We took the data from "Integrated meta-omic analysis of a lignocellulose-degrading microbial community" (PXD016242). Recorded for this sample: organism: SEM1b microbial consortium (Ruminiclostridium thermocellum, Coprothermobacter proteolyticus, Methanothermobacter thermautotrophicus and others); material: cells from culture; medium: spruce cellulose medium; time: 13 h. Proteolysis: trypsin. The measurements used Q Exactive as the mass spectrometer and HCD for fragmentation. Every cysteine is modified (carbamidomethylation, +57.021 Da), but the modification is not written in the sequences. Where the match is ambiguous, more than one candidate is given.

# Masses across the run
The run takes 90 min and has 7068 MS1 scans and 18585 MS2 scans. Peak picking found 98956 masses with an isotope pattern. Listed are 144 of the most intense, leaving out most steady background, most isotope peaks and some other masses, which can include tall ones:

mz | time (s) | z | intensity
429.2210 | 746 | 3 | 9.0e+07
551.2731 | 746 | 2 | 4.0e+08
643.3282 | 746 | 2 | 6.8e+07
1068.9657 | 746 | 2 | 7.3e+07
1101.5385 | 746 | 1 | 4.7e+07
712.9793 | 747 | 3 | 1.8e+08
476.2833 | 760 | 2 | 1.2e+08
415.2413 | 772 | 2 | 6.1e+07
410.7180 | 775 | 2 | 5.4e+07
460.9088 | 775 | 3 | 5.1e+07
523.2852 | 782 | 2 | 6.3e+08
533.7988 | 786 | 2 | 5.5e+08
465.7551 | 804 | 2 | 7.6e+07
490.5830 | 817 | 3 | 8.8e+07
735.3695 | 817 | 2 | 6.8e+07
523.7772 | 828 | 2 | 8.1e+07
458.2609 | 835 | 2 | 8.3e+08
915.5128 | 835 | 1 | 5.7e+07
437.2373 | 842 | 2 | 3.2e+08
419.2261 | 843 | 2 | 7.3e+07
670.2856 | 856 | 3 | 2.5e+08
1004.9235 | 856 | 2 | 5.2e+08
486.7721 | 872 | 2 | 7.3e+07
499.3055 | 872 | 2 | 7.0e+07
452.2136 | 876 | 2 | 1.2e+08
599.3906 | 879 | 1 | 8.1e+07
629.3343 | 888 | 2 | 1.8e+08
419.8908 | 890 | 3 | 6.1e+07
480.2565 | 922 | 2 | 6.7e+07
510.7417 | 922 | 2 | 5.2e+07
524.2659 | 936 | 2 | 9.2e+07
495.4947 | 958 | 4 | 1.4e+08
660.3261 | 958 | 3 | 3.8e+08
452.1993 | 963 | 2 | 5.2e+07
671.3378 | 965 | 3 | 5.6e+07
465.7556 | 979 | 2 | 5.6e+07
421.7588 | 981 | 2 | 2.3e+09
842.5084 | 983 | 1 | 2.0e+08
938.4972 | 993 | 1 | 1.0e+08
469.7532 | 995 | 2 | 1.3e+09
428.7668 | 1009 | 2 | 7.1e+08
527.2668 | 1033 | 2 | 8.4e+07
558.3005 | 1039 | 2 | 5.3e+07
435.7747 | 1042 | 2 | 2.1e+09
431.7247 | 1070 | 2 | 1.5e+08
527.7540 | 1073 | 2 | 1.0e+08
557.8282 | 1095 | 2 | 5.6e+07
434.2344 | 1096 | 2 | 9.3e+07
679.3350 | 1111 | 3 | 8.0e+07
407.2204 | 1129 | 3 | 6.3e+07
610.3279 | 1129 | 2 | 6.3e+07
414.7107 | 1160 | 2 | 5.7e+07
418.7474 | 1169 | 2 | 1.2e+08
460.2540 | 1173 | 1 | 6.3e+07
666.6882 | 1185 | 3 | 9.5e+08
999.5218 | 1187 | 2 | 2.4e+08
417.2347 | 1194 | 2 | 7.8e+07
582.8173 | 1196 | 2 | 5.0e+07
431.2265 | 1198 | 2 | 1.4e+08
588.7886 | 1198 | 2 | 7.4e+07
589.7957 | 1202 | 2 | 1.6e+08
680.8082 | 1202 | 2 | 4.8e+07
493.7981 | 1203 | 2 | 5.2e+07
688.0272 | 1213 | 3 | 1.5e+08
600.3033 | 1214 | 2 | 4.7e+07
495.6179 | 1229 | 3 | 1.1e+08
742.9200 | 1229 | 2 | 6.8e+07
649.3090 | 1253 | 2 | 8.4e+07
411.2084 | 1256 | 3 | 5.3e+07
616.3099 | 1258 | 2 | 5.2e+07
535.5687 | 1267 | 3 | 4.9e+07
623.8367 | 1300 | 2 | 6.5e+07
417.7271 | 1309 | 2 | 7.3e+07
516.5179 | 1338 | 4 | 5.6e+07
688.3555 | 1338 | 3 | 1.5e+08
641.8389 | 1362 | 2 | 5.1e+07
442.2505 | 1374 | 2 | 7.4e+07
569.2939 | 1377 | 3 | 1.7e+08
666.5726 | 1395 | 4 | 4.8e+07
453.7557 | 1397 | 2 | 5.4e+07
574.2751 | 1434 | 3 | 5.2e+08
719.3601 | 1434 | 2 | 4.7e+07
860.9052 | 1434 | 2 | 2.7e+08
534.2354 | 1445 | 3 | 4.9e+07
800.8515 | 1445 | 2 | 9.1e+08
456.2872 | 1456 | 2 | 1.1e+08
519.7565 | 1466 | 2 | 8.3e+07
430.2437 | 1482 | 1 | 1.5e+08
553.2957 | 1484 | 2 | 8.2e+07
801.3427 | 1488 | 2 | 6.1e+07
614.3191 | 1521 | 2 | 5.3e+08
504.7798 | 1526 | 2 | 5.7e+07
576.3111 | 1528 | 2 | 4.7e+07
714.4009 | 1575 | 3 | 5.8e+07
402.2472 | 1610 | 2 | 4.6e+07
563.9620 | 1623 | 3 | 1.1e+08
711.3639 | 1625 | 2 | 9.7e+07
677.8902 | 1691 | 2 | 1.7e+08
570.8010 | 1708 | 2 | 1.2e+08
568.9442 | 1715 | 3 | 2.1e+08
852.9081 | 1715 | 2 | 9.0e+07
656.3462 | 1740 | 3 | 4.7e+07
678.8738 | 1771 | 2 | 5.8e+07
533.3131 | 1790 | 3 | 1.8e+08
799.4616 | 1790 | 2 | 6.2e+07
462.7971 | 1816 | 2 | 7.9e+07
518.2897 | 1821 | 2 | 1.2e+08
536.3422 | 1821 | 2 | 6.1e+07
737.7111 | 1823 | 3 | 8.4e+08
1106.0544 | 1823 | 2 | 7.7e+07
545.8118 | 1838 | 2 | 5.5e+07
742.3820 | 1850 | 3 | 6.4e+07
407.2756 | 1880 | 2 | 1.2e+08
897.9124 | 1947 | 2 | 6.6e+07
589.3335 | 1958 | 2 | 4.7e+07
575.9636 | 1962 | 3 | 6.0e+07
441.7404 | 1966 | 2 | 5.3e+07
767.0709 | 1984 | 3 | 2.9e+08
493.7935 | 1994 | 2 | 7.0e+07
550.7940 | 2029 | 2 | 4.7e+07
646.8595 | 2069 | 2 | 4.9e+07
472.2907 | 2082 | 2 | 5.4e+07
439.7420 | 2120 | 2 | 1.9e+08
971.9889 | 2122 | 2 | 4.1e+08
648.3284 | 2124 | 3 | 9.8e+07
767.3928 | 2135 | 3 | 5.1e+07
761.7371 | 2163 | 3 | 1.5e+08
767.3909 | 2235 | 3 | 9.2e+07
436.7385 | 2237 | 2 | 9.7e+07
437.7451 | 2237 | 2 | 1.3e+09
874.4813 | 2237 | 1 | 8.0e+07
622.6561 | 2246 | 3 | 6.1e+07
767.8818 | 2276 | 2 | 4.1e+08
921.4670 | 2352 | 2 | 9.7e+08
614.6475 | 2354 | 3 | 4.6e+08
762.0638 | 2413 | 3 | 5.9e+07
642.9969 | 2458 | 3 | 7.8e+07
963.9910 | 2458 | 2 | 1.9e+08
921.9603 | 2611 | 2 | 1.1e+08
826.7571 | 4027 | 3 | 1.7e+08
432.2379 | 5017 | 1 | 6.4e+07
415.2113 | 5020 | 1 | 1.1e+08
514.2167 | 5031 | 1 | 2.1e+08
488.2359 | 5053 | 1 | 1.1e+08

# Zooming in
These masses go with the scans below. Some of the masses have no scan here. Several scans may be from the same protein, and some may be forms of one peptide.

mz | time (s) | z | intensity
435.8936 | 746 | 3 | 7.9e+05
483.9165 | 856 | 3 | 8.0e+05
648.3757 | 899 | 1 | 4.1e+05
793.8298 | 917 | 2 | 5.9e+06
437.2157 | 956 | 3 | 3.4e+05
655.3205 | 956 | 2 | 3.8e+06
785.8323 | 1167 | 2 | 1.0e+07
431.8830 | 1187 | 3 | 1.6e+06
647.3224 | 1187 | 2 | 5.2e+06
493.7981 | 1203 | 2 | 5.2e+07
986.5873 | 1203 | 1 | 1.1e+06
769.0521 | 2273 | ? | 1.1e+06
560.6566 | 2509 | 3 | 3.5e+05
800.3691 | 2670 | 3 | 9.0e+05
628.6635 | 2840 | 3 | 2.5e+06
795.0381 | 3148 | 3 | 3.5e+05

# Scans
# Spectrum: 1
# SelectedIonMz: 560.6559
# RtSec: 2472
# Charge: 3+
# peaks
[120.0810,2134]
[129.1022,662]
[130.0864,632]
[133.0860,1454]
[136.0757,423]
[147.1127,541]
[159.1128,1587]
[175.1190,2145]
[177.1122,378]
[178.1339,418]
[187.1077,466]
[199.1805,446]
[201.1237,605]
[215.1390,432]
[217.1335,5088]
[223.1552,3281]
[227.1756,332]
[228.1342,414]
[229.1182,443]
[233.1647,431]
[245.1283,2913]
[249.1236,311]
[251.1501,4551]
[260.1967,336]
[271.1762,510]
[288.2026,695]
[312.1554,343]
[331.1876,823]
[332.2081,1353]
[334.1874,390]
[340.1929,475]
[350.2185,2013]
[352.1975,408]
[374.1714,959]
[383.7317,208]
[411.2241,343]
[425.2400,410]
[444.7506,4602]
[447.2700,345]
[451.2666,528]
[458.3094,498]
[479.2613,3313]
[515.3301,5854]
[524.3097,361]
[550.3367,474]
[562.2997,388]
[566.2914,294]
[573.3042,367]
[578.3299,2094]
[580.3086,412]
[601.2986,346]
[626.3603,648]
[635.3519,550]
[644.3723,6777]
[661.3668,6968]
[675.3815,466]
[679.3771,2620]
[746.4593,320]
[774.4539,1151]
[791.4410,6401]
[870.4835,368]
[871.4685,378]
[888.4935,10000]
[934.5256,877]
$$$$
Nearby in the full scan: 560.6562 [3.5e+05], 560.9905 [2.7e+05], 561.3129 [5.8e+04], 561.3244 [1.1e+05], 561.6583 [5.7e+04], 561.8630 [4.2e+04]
Fragment annotation: imm F at 120.0810 | y1 at 175.1190 | int LL-CO at 199.1805 | int VT at 201.1237 | int TI at 215.1390 | int PF-CO at 217.1335 | a2 at 223.1552 | int LL at 227.1756 | int GGL at 228.1342 | int VE at 229.1182 | int PF at 245.1283 | b2 at 251.1501 | y2-NH3 at 271.1762 | y2 at 288.2026 | b6-H2O++ at 331.1876 | b3-H2O at 332.2081 | b6++ at 340.1929 | b3 at 350.2185 | int PFE at 374.1714 | y8++ at 444.7506 | a4 at 451.2666 | y4 at 458.3094 | b4 at 479.2613 | y5 at 515.3301 | a5 at 550.3367 | b5 at 578.3299 | int PFEGGL at 601.2986 | y6-H2O at 626.3603 | y6 at 644.3723 | b6-H2O at 661.3668 | b6 at 679.3771 | b7-H2O at 774.4539 | y7 at 791.4410 | y8-H2O at 870.4835 | y8-NH3 at 871.4685 | y8 at 888.4935
Suggested sequence: HIVEVTIPFEGGLLR
Conf.: 99%
From: Ribosome hibernation promoting factor (hpf, A3DJE4, Acetivibrio thermocellus)

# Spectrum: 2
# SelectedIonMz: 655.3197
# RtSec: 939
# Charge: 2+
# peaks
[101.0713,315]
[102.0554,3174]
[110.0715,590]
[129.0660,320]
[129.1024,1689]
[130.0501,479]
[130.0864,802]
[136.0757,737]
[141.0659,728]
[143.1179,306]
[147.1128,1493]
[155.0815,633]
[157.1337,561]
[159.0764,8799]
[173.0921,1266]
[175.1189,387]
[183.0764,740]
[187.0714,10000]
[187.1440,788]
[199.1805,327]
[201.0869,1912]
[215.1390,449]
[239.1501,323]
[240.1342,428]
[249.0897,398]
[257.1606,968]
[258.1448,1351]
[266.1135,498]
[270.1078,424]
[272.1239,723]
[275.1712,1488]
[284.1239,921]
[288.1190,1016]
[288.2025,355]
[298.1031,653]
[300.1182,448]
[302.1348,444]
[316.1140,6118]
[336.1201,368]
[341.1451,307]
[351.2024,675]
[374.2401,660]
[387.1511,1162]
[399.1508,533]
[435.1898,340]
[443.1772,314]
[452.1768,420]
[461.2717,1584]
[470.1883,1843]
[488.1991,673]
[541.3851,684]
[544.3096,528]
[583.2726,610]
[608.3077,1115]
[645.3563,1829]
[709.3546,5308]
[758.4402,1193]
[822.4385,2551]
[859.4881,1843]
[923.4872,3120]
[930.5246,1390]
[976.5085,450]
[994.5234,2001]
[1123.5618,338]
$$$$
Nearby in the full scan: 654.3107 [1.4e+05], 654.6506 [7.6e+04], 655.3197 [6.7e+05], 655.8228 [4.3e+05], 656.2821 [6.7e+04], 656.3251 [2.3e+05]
Fragment annotation: imm Q at 101.0713 | imm E at 102.0554 | y1-H2O at 129.1024 | y1-NH3 at 130.0864 | y1 at 147.1128 | int AT-H2O at 155.0815 | a2 at 159.0764 | int AT at 173.0921 | int AE-H2O at 183.0764 | b2 at 187.0714 | int TI-CO at 187.1440 | int AE at 201.0869 | int TI at 215.1390 | int TM(+15.99) at 249.0897 | y2-H2O at 257.1606 | y2-NH3 at 258.1448 | int AEA at 272.1239 | y2 at 275.1712 | int EAT-H2O at 284.1239 | a3 at 288.1190 | b3-H2O at 298.1031 | int EAT at 302.1348 | b3 at 316.1140 | int TM(+15.99)S at 336.1201 | y3 at 374.2401 | b4 at 387.1511 | int TM(+15.99)SV at 435.1898 | y4 at 461.2717 | b5-H2O at 470.1883 | b5 at 488.1991 | y5-CH4SO at 544.3096 | b6-H2O at 583.2726 | y5 at 608.3077 | y6-CH4SO at 645.3563 | y6 at 709.3546 | y7-CH4SO at 758.4402 | y7 at 822.4385 | y8-CH4SO at 859.4881 | y8 at 923.4872 | y9-CH4SO at 930.5246 | y9-H2O at 976.5085 | y9 at 994.5234 | y10 at 1123.5618
Suggested sequence: DAEATITM(+15.99)SVQK
Conf.: 99%
From: Ribosome hibernation promoting factor (hpf, A3DJE4, Acetivibrio thermocellus)

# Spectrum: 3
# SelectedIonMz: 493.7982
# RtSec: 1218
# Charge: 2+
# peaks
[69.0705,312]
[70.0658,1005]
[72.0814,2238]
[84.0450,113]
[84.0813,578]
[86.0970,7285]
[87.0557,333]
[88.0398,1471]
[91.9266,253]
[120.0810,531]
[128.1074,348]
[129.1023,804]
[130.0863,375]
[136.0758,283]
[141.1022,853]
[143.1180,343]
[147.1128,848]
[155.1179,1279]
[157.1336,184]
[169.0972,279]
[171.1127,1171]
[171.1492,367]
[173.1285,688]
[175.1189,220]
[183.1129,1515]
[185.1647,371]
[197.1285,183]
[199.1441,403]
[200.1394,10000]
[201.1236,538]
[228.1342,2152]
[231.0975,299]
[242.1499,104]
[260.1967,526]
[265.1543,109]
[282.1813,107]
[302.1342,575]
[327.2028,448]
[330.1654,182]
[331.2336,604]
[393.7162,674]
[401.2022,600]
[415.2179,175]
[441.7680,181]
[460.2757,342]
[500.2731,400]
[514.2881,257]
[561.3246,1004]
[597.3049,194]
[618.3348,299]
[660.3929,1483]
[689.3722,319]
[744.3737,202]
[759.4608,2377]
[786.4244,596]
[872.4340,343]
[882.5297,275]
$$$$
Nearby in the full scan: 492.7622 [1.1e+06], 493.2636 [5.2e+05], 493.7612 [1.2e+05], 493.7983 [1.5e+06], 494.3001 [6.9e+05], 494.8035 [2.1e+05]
Fragment annotation: imm V at 72.0814 | imm E-H2O at 84.0450 | imm K-NH3 at 84.0813 | imm L/I at 86.0970 | a1 at 87.0557 | y1-H2O at 129.1023 | y1-NH3 at 130.0863 | y1 at 147.1128 | int VV-CO at 171.1492 | int VT-CO at 173.1285 | int VT-H2O at 183.1129 | int VV at 199.1441 | a2 at 200.1394 | int VT at 201.1236 | b2 at 228.1342 | int TE at 231.0975 | y2 at 260.1967 | int TEA at 302.1342 | b3 at 327.2028 | int VTE at 330.1654 | y3 at 331.2336 | int VTEA at 401.2022 | int TEAL at 415.2179 | y4 at 460.2757 | y5 at 561.3246 | y6 at 660.3929 | y7 at 759.4608
Suggested sequence: NIVVTEALK
Conf.: 99%
From: Ribosome hibernation promoting factor (hpf, A3DJE4, Acetivibrio thermocellus)

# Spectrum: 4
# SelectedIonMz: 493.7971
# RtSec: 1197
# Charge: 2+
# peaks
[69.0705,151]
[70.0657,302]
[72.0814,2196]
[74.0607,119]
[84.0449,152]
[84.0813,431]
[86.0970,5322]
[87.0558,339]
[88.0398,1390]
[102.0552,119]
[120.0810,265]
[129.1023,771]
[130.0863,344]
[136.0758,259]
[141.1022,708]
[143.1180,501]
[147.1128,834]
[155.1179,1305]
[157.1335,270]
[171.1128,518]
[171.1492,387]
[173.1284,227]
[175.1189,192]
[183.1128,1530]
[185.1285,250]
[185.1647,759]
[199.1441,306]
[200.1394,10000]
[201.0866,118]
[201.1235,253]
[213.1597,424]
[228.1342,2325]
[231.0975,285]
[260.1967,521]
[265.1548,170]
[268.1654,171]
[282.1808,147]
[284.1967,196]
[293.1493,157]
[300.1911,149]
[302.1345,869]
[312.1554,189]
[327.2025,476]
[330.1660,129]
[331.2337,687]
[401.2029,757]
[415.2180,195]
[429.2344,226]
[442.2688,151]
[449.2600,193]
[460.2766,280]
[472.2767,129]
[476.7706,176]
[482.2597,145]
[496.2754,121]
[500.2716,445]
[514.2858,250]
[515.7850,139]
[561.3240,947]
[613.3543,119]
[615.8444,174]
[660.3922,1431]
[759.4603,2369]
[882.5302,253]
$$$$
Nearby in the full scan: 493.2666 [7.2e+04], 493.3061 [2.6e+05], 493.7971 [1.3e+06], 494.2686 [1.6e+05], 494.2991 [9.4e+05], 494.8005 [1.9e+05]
Same precursor as scan 3 and at about the same time. Recurring here: scan 3's b3, y1, y2, y3, y4, y5, y6 and y7.
Fragment annotation: imm V at 72.0814 | imm T at 74.0607 | imm E-H2O at 84.0449 | imm K-NH3 at 84.0813 | imm L/I at 86.0970 | a1 at 87.0558 | imm E at 102.0552 | y1-H2O at 129.1023 | y1-NH3 at 130.0863 | y1 at 147.1128 | int AL-CO at 157.1335 | int VV-CO at 171.1492 | int VT-CO at 173.1284 | int VT-H2O at 183.1128 | int AL at 185.1285 | int IV-CO at 185.1647 | int VV at 199.1441 | a2 at 200.1394 | int EA at 201.0866 | int VT at 201.1235 | int IV at 213.1597 | b2 at 228.1342 | int TE at 231.0975 | y2 at 260.1967 | int VVT-H2O at 282.1808 | int VVT at 300.1911 | int TEA at 302.1345 | int VTE-H2O at 312.1554 | b3 at 327.2025 | int VTE at 330.1660 | y3 at 331.2337 | int VTEA at 401.2029 | int TEAL at 415.2180 | int VVTE at 429.2344 | y4-H2O at 442.2688 | y4 at 460.2766 | y5 at 561.3240 | y6 at 660.3922 | y7 at 759.4603
Suggested sequence: NIVVTEALK
Conf.: 99%
From: Ribosome hibernation promoting factor (hpf, A3DJE4, Acetivibrio thermocellus)

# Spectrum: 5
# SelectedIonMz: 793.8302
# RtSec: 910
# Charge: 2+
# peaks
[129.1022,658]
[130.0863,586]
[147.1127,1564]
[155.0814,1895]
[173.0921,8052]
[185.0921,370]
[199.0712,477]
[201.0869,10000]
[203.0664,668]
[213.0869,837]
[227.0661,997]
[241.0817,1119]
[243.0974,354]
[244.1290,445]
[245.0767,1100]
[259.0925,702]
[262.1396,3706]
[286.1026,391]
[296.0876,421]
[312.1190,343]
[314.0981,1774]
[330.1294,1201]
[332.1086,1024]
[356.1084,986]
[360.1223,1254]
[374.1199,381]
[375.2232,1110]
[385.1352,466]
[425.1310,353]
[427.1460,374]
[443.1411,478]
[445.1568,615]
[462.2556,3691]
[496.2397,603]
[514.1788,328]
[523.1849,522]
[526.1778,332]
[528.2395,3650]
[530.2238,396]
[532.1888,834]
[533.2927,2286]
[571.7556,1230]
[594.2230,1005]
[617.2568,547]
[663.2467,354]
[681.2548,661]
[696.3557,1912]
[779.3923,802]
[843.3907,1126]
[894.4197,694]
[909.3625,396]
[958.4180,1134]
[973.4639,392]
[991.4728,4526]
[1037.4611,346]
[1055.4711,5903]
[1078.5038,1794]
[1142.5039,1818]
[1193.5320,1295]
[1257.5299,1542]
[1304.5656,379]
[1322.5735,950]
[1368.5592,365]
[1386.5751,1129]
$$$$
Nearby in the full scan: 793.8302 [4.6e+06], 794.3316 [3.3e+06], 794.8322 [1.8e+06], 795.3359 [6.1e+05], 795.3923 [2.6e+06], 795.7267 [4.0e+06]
Fragment annotation: y1-H2O at 129.1022 | y1-NH3 at 130.0863 | y1 at 147.1127 | a2 at 173.0921 | int SP at 185.0921 | b2 at 201.0869 | int DS at 203.0664 | int PD at 213.0869 | int ED-H2O at 227.0661 | int EE-H2O at 241.0817 | y2-H2O at 244.1290 | int ED at 245.0767 | int EE at 259.0925 | y2 at 262.1396 | b3-H2O at 312.1190 | int EDS-H2O at 314.0981 | b3 at 330.1294 | int EDS at 332.1086 | int EED-H2O at 356.1084 | int PDM(+15.99) at 360.1223 | int EED at 374.1199 | y3 at 375.2232 | b4-H2O at 427.1460 | b4 at 445.1568 | y4 at 462.2556 | y9-CH4SO++ at 496.2397 | b5-H2O at 514.1788 | int PDM(+15.99)Y at 523.1849 | y9++ at 528.2395 | b5 at 532.1888 | y5 at 533.2927 | y10++ at 571.7556 | int PDM(+15.99)YA at 594.2230 | int PDM(+15.99)YAS at 681.2548 | y6 at 696.3557 | y7-CH4SO at 779.3923 | y7 at 843.3907 | y8-CH4SO at 894.4197 | y8 at 958.4180 | y9-CH4SO at 991.4728 | y9-H2O at 1037.4611 | y9 at 1055.4711 | y10-CH4SO at 1078.5038 | y10 at 1142.5039 | y11-CH4SO at 1193.5320 | y11 at 1257.5299 | y12-CH4SO at 1322.5735 | y12-H2O at 1368.5592 | y12 at 1386.5751
Suggested sequence: AEEDSPDM(+15.99)YASIDK
Conf.: 99%
From: Ribosome hibernation promoting factor (hpf, A3DJE4, Acetivibrio thermocellus)

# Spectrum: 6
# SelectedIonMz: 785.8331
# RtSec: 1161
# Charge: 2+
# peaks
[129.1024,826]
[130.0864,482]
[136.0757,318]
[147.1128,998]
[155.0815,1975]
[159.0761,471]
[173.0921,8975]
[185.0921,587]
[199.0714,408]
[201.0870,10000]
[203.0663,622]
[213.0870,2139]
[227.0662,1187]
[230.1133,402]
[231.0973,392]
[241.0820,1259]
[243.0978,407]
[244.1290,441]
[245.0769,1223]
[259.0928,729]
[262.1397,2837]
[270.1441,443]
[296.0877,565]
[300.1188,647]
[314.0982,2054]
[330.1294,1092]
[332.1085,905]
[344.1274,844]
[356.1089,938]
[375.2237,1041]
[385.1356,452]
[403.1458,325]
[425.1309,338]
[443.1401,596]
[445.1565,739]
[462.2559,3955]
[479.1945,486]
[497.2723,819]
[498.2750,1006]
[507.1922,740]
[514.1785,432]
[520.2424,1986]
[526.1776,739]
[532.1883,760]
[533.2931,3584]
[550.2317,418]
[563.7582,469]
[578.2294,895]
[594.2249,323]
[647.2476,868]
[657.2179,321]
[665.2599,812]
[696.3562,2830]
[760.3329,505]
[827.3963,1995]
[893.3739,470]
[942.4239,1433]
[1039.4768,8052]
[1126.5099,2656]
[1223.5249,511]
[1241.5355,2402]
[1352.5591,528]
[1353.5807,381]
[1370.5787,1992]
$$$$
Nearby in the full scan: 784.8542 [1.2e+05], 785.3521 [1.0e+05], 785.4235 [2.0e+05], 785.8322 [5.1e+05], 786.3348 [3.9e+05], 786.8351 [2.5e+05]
Against scan 5, the neutral mass is about 15.99 Da lighter. Shared peaks include that scan's b4, b5, y1, y2, y3, y4, y5 and y6. Shifted by that mass, divided by the ion's charge: that scan's y7 to 827.3963, y8 to 942.4239, y9 to 1039.4768, y9++ to 520.2424, y10 to 1126.5099.
Fragment annotation: y1-H2O at 129.1024 | y1-NH3 at 130.0864 | imm Y at 136.0757 | y1 at 147.1128 | int AS at 159.0761 | a2 at 173.0921 | int SP at 185.0921 | b2 at 201.0870 | int DS at 203.0663 | int PD at 213.0870 | int ED-H2O at 227.0662 | int EE-CO at 231.0973 | int EE-H2O at 241.0820 | y2-H2O at 244.1290 | int ED at 245.0769 | int EE at 259.0928 | y2 at 262.1397 | int DSP at 300.1188 | int EDS-H2O at 314.0982 | b3 at 330.1294 | int EDS at 332.1085 | int PDM at 344.1274 | y3 at 375.2237 | b4 at 445.1565 | y4 at 462.2559 | int PDMY at 507.1922 | b5-H2O at 514.1785 | y9++ at 520.2424 | b5 at 532.1883 | y5 at 533.2931 | y10++ at 563.7582 | int PDMYA at 578.2294 | int PDMYAS at 665.2599 | y6 at 696.3562 | y7 at 827.3963 | y8 at 942.4239 | y9 at 1039.4768 | y10 at 1126.5099 | y11-H2O at 1223.5249 | y11 at 1241.5355 | y12-H2O at 1352.5591 | y12 at 1370.5787
Suggested sequence: AEEDSPDMYASIDK
Conf.: 99%
From: Ribosome hibernation promoting factor (hpf, A3DJE4, Acetivibrio thermocellus)

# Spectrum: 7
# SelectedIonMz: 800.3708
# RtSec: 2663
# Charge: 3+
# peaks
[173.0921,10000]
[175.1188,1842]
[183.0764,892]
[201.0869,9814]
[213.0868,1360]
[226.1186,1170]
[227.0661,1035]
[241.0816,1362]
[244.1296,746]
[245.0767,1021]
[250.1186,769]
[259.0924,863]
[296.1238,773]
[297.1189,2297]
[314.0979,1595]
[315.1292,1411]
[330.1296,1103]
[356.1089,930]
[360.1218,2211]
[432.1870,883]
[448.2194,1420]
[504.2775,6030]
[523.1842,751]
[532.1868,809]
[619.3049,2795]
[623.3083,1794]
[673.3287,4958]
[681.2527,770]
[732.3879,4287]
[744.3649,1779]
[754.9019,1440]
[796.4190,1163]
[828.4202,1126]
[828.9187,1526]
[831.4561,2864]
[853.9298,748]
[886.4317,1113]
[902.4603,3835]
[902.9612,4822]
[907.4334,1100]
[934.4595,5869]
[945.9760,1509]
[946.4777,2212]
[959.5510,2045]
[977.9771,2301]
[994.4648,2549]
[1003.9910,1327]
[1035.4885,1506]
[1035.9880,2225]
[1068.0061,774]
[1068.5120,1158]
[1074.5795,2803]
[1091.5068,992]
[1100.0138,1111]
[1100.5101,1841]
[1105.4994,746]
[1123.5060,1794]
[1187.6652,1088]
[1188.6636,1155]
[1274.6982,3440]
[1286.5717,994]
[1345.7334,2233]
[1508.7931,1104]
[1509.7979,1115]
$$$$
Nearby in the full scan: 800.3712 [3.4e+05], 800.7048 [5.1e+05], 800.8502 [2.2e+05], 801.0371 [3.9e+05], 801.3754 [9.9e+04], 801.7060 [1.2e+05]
Relative to scan 5, the neutral mass is about 812.44 Da heavier. The peaks in common include scan 5's b2, b3 and b5. Shifted by that mass: that scan's y1 to 959.5510 (y8 here), y2 to 1074.5795 (y9 here), y3 to 1187.6652 (y10 here), y4 to 1274.6982 (y11 here), y5 to 1345.7334 (y12 here).
Fragment annotation: a2 at 173.0921 | y1 at 175.1188 | b2-H2O at 183.0764 | b2 at 201.0869 | int PD at 213.0868 | int ED-H2O at 227.0661 | int EE-H2O at 241.0816 | y4-NH3++ at 244.1296 | int ED at 245.0767 | int EE at 259.0924 | b3 at 330.1296 | int PDM(+15.99) at 360.1218 | y4 at 504.2775 | int PDM(+15.99)Y at 523.1842 | b5 at 532.1868 | y5 at 619.3049 | int PDM(+15.99)YAS at 681.2527 | y6 at 732.3879 | y13++ at 754.9019 | y14-CH4SO++ at 796.4190 | y14++ at 828.4202 | y14++ iso1 at 828.9187 | y7 at 831.4561 | y16-CH4SO++ at 902.4603 | y16-CH4SO++ iso1 at 902.9612 | y16++ at 934.4595 | y17-CH4SO++ at 945.9760 | y17-CH4SO++ iso1 at 946.4777 | y8 at 959.5510 | y17++ at 977.9771 | y18++ at 1035.4885 | y18++ iso1 at 1035.9880 | y19-CH4SO++ at 1068.0061 | y19-CH4SO++ iso1 at 1068.5120 | y9 at 1074.5795 | y19-NH3++ at 1091.5068 | y19++ at 1100.0138 | y19++ iso1 at 1100.5101 | y10 at 1187.6652 | y10 iso1 at 1188.6636 | y11 at 1274.6982 | y12 at 1345.7334 | y13 at 1508.7931 | y13 iso1 at 1509.7979
Suggested sequence: AEEDSPDM(+15.99)YASIDKVIDSLER
Conf.: 99%
From: Ribosome hibernation promoting factor (hpf, A3DJE4, Acetivibrio thermocellus)

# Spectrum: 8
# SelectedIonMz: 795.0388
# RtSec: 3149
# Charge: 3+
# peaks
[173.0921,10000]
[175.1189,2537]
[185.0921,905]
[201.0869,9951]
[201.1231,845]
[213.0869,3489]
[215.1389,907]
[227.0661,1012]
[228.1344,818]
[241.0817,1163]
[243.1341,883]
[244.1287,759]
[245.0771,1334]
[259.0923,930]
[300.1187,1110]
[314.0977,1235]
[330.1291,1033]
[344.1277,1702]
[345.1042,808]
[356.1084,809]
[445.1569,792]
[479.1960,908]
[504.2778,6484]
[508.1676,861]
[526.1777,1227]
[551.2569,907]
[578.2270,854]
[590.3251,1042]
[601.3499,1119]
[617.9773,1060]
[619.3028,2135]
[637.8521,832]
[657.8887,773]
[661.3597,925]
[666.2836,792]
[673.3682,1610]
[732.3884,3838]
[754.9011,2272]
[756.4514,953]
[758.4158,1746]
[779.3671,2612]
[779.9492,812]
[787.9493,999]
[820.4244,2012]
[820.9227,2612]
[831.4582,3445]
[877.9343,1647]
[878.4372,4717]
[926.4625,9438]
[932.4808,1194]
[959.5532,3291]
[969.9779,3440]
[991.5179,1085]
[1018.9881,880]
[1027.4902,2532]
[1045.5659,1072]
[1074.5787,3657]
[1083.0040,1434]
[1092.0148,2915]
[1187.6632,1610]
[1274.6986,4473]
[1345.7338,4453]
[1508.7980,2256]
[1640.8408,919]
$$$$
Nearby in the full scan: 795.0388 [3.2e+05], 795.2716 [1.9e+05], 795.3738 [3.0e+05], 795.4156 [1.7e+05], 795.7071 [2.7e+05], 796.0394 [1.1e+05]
Compared with scan 7, the neutral mass is about 16.00 Da lighter. Recurring here: scan 7's y7, y8, y9, y10, y11, y12, y13 and y13++. Shifted by that mass, divided by the ion's charge: scan 7's y14++ to 820.4244, y16++ to 926.4625, y17++ to 969.9779, y18++ to 1027.4902, y19++ to 1092.0148.
Fragment annotation: a2 at 173.0921 | y1 at 175.1189 | int SP at 185.0921 | b2 at 201.0869 | int SI at 201.1231 | int PD at 213.0869 | int LE-CO at 215.1389 | int ED-H2O at 227.0661 | int EE-H2O at 241.0817 | int LE at 243.1341 | y4-NH3++ at 244.1287 | int ED at 245.0771 | int EE at 259.0923 | int DSP at 300.1187 | b3 at 330.1291 | int PDM at 344.1277 | b4 at 445.1569 | y4 at 504.2778 | int PDMYA at 578.2270 | y5 at 619.3028 | y11++ at 637.8521 | y12++ at 673.3682 | y6 at 732.3884 | y13++ at 754.9011 | y14++ at 820.4244 | y14++ iso1 at 820.9227 | y7 at 831.4582 | y15++ at 877.9343 | y16++ at 926.4625 | y8 at 959.5532 | y17++ at 969.9779 | y18++ at 1027.4902 | y9 at 1074.5787 | y19-H2O++ at 1083.0040 | y19++ at 1092.0148 | y10 at 1187.6632 | y11 at 1274.6986 | y12 at 1345.7338 | y13 at 1508.7980
Suggested sequence: AEEDSPDMYASIDKVIDSLER
Conf.: 99%
From: Ribosome hibernation promoting factor (hpf, A3DJE4, Acetivibrio thermocellus)

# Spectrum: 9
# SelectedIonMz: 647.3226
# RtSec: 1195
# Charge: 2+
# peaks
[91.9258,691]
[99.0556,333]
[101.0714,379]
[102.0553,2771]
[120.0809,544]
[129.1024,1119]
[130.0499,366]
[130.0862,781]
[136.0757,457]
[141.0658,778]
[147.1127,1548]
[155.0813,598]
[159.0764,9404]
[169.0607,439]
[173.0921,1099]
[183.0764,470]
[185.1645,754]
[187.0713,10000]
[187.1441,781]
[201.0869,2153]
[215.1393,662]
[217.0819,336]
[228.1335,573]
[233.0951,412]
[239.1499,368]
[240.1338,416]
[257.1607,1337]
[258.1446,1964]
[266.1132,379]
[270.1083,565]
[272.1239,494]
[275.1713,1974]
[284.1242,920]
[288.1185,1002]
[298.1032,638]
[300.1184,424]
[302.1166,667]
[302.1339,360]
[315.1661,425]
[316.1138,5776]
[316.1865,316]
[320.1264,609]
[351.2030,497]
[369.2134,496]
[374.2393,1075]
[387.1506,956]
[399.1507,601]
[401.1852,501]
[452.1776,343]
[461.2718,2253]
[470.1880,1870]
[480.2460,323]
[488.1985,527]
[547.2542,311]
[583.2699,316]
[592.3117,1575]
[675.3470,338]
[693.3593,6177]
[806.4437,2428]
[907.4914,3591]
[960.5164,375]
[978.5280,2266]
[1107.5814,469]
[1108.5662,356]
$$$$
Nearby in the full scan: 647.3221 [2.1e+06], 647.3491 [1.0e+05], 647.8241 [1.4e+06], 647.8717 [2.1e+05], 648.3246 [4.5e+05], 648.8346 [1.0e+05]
Relative to scan 2, this peptide measures about 15.99 Da lighter. Shared peaks include scan 2's b2, b3, b4, b5, y1, y2, y3 and y4. Moved by the same mass: scan 2's y5 to 592.3117, y6 to 693.3593, y7 to 806.4437, y8 to 907.4914, y9 to 978.5280.
Fragment annotation: imm Q at 101.0714 | imm E at 102.0553 | y1-H2O at 129.1024 | y1-NH3 at 130.0862 | y1 at 147.1127 | int AT-H2O at 155.0813 | a2 at 159.0764 | b2-H2O at 169.0607 | int AT at 173.0921 | int AE-H2O at 183.0764 | b2 at 187.0713 | int TI-CO at 187.1441 | int AE at 201.0869 | int TI at 215.1393 | int VQ at 228.1335 | int TM at 233.0951 | y2-H2O at 257.1607 | y2-NH3 at 258.1446 | int AEA at 272.1239 | y2 at 275.1713 | int EAT-H2O at 284.1242 | a3 at 288.1185 | b3-H2O at 298.1032 | int TMS-H2O at 302.1166 | int EAT at 302.1339 | int SVQ at 315.1661 | b3 at 316.1138 | int TIT at 316.1865 | int TMS at 320.1264 | y3 at 374.2393 | b4 at 387.1506 | y4 at 461.2718 | b5-H2O at 470.1880 | b5 at 488.1985 | b6-H2O at 583.2699 | y5 at 592.3117 | y6-H2O at 675.3470 | y6 at 693.3593 | y7 at 806.4437 | y8 at 907.4914 | y9-H2O at 960.5164 | y9 at 978.5280
Suggested sequence: DAEATITMSVQK
Conf.: 99%
From: Ribosome hibernation promoting factor (hpf, A3DJE4, Acetivibrio thermocellus)

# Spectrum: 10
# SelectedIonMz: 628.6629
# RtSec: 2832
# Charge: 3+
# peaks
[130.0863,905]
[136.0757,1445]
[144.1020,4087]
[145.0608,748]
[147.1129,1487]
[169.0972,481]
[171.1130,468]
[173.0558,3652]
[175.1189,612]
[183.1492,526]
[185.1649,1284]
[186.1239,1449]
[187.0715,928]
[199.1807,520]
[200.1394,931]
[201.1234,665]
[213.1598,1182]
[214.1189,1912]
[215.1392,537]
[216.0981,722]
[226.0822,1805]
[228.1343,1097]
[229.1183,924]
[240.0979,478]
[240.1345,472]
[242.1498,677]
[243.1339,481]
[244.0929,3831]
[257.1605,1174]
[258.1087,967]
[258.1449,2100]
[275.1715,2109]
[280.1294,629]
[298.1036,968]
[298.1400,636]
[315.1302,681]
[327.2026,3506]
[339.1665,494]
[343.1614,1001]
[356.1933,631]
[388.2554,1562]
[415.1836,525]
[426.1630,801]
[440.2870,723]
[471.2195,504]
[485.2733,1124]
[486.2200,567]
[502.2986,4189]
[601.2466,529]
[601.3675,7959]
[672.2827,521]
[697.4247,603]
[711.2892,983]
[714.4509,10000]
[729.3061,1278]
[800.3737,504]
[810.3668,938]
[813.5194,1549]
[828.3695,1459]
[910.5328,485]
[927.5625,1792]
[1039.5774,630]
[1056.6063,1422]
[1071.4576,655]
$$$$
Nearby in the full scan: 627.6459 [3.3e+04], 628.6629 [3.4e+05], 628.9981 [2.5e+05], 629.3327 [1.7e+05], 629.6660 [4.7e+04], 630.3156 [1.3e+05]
Fragment annotation: none
Suggested sequence: none found

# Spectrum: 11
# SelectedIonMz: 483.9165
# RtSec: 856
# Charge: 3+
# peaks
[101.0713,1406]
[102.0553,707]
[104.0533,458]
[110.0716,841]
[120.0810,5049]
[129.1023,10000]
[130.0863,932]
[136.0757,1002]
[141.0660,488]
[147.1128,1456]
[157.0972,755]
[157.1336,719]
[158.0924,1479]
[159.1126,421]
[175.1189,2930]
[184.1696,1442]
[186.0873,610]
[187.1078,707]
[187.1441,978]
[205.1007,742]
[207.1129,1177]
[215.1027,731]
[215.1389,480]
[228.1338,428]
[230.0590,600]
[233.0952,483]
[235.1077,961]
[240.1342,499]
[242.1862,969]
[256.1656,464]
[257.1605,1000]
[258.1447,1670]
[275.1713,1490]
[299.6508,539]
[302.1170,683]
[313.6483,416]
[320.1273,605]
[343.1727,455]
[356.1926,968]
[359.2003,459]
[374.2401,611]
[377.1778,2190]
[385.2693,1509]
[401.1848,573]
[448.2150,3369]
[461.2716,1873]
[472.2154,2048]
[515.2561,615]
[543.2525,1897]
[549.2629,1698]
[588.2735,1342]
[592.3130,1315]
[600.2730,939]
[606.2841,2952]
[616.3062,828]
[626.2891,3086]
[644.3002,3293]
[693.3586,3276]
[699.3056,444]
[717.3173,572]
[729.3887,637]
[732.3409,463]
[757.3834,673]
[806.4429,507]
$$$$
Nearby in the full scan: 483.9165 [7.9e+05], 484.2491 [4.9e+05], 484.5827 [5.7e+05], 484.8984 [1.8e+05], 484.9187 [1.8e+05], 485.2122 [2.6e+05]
Compared with scan 9, this peptide measures about 156.10 Da heavier. Recurring here: that scan's y1, y2, y3, y4, y5, y6 and y7. Shifted by that mass: scan 9's b2 to 343.1727 (b3 here), b3 to 472.2154 (b4 here), b4 to 543.2525 (b5 here), b5 to 644.3002 (b6 here).
Fragment annotation: imm Q at 101.0713 | imm E at 102.0553 | imm M at 104.0533 | y1-H2O at 129.1023 | y1-NH3 at 130.0863 | y1 at 147.1128 | y2-H2O at 257.1605 | y2-NH3 at 258.1447 | y2 at 275.1713 | int TMS-H2O at 302.1170 | b6-H2O++ at 313.6483 | int TMS at 320.1273 | b3 at 343.1727 | y3 at 374.2401 | y4 at 461.2716 | b4 at 472.2154 | a5 at 515.2561 | b5 at 543.2525 | y5 at 592.3130 | a6 at 616.3062 | b6-H2O at 626.2891 | b6 at 644.3002 | y6 at 693.3586 | a7 at 729.3887 | b7 at 757.3834 | y7 at 806.4429
Suggested sequence: RDAEATITMSVQK
Conf.: 99%
From: Ribosome hibernation promoting factor (hpf, A3DJE4, Acetivibrio thermocellus)

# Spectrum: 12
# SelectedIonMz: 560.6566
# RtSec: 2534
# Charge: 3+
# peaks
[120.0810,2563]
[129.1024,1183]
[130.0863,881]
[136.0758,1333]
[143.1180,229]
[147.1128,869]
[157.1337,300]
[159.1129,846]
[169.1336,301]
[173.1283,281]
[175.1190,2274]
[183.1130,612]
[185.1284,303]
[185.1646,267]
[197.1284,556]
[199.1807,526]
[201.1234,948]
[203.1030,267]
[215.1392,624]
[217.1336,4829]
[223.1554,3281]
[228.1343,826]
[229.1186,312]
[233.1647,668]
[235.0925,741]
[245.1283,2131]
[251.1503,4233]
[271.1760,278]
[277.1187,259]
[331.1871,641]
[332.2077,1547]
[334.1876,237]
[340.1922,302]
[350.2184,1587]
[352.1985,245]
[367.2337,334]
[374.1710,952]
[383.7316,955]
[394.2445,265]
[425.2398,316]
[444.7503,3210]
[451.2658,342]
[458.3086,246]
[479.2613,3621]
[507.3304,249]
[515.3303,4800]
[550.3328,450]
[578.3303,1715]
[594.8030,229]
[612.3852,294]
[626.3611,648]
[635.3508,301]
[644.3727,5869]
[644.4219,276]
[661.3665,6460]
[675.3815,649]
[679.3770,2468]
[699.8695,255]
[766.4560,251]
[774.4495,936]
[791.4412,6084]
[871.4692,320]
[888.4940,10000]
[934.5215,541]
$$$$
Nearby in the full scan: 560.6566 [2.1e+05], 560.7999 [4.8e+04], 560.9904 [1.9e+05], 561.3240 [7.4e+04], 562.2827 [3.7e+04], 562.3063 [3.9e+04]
Same precursor as scan 1. Shared peaks include scan 1's b6++, y1, y4, y5, y6, y7, y8 and y8++.
Fragment annotation: imm F at 120.0810 | int VT-CO at 173.1283 | y1 at 175.1190 | int VT-H2O at 183.1130 | int TI-H2O at 197.1284 | int VT at 201.1234 | int TI at 215.1392 | int PF-CO at 217.1336 | a2 at 223.1554 | int GGL at 228.1343 | int VE at 229.1186 | int PF at 245.1283 | b2 at 251.1503 | y2-NH3 at 271.1760 | int FE at 277.1187 | b6-H2O++ at 331.1871 | b3-H2O at 332.2077 | b6++ at 340.1922 | b3 at 350.2184 | int PFE at 374.1710 | y8++ at 444.7503 | a4 at 451.2658 | y4 at 458.3086 | b4 at 479.2613 | y5 at 515.3303 | a5 at 550.3328 | b5 at 578.3303 | y6-H2O at 626.3611 | y6 at 644.3727 | b6-H2O at 661.3665 | b6 at 679.3770 | b7-H2O at 774.4495 | y7 at 791.4412 | y8-NH3 at 871.4692 | y8 at 888.4940
Suggested sequence: HIVEVTIPFEGGLLR
Conf.: 99%
From: Ribosome hibernation promoting factor (hpf, A3DJE4, Acetivibrio thermocellus)

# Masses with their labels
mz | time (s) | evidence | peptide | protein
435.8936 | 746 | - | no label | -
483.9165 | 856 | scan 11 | RDAEATITMSVQK | hpf
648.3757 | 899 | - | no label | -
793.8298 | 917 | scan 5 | AEEDSPDM(+15.99)YASIDK | hpf
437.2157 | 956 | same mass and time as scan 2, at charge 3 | DAEATITM(+15.99)SVQK | hpf
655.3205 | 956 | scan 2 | DAEATITM(+15.99)SVQK | hpf
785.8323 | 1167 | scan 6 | AEEDSPDMYASIDK | hpf
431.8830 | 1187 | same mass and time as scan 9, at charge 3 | DAEATITMSVQK | hpf
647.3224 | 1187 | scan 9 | DAEATITMSVQK | hpf
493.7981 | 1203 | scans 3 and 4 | NIVVTEALK | hpf
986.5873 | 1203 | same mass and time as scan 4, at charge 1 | NIVVTEALK | hpf
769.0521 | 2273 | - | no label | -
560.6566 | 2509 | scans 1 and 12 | HIVEVTIPFEGGLLR | hpf
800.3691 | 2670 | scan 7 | AEEDSPDM(+15.99)YASIDKVIDSLER | hpf
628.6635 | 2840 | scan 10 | no label | -
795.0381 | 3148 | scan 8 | AEEDSPDMYASIDKVIDSLER | hpf

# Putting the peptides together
- Scans 1, 2, 3, 4, 5, 6, 7, 8, 9, 11 and 12: 6 peptides of Ribosome hibernation promoting factor (hpf, A3DJE4, Acetivibrio thermocellus). These scans cover residues 9-17, 33-45 and 48-83 of its 177 residues.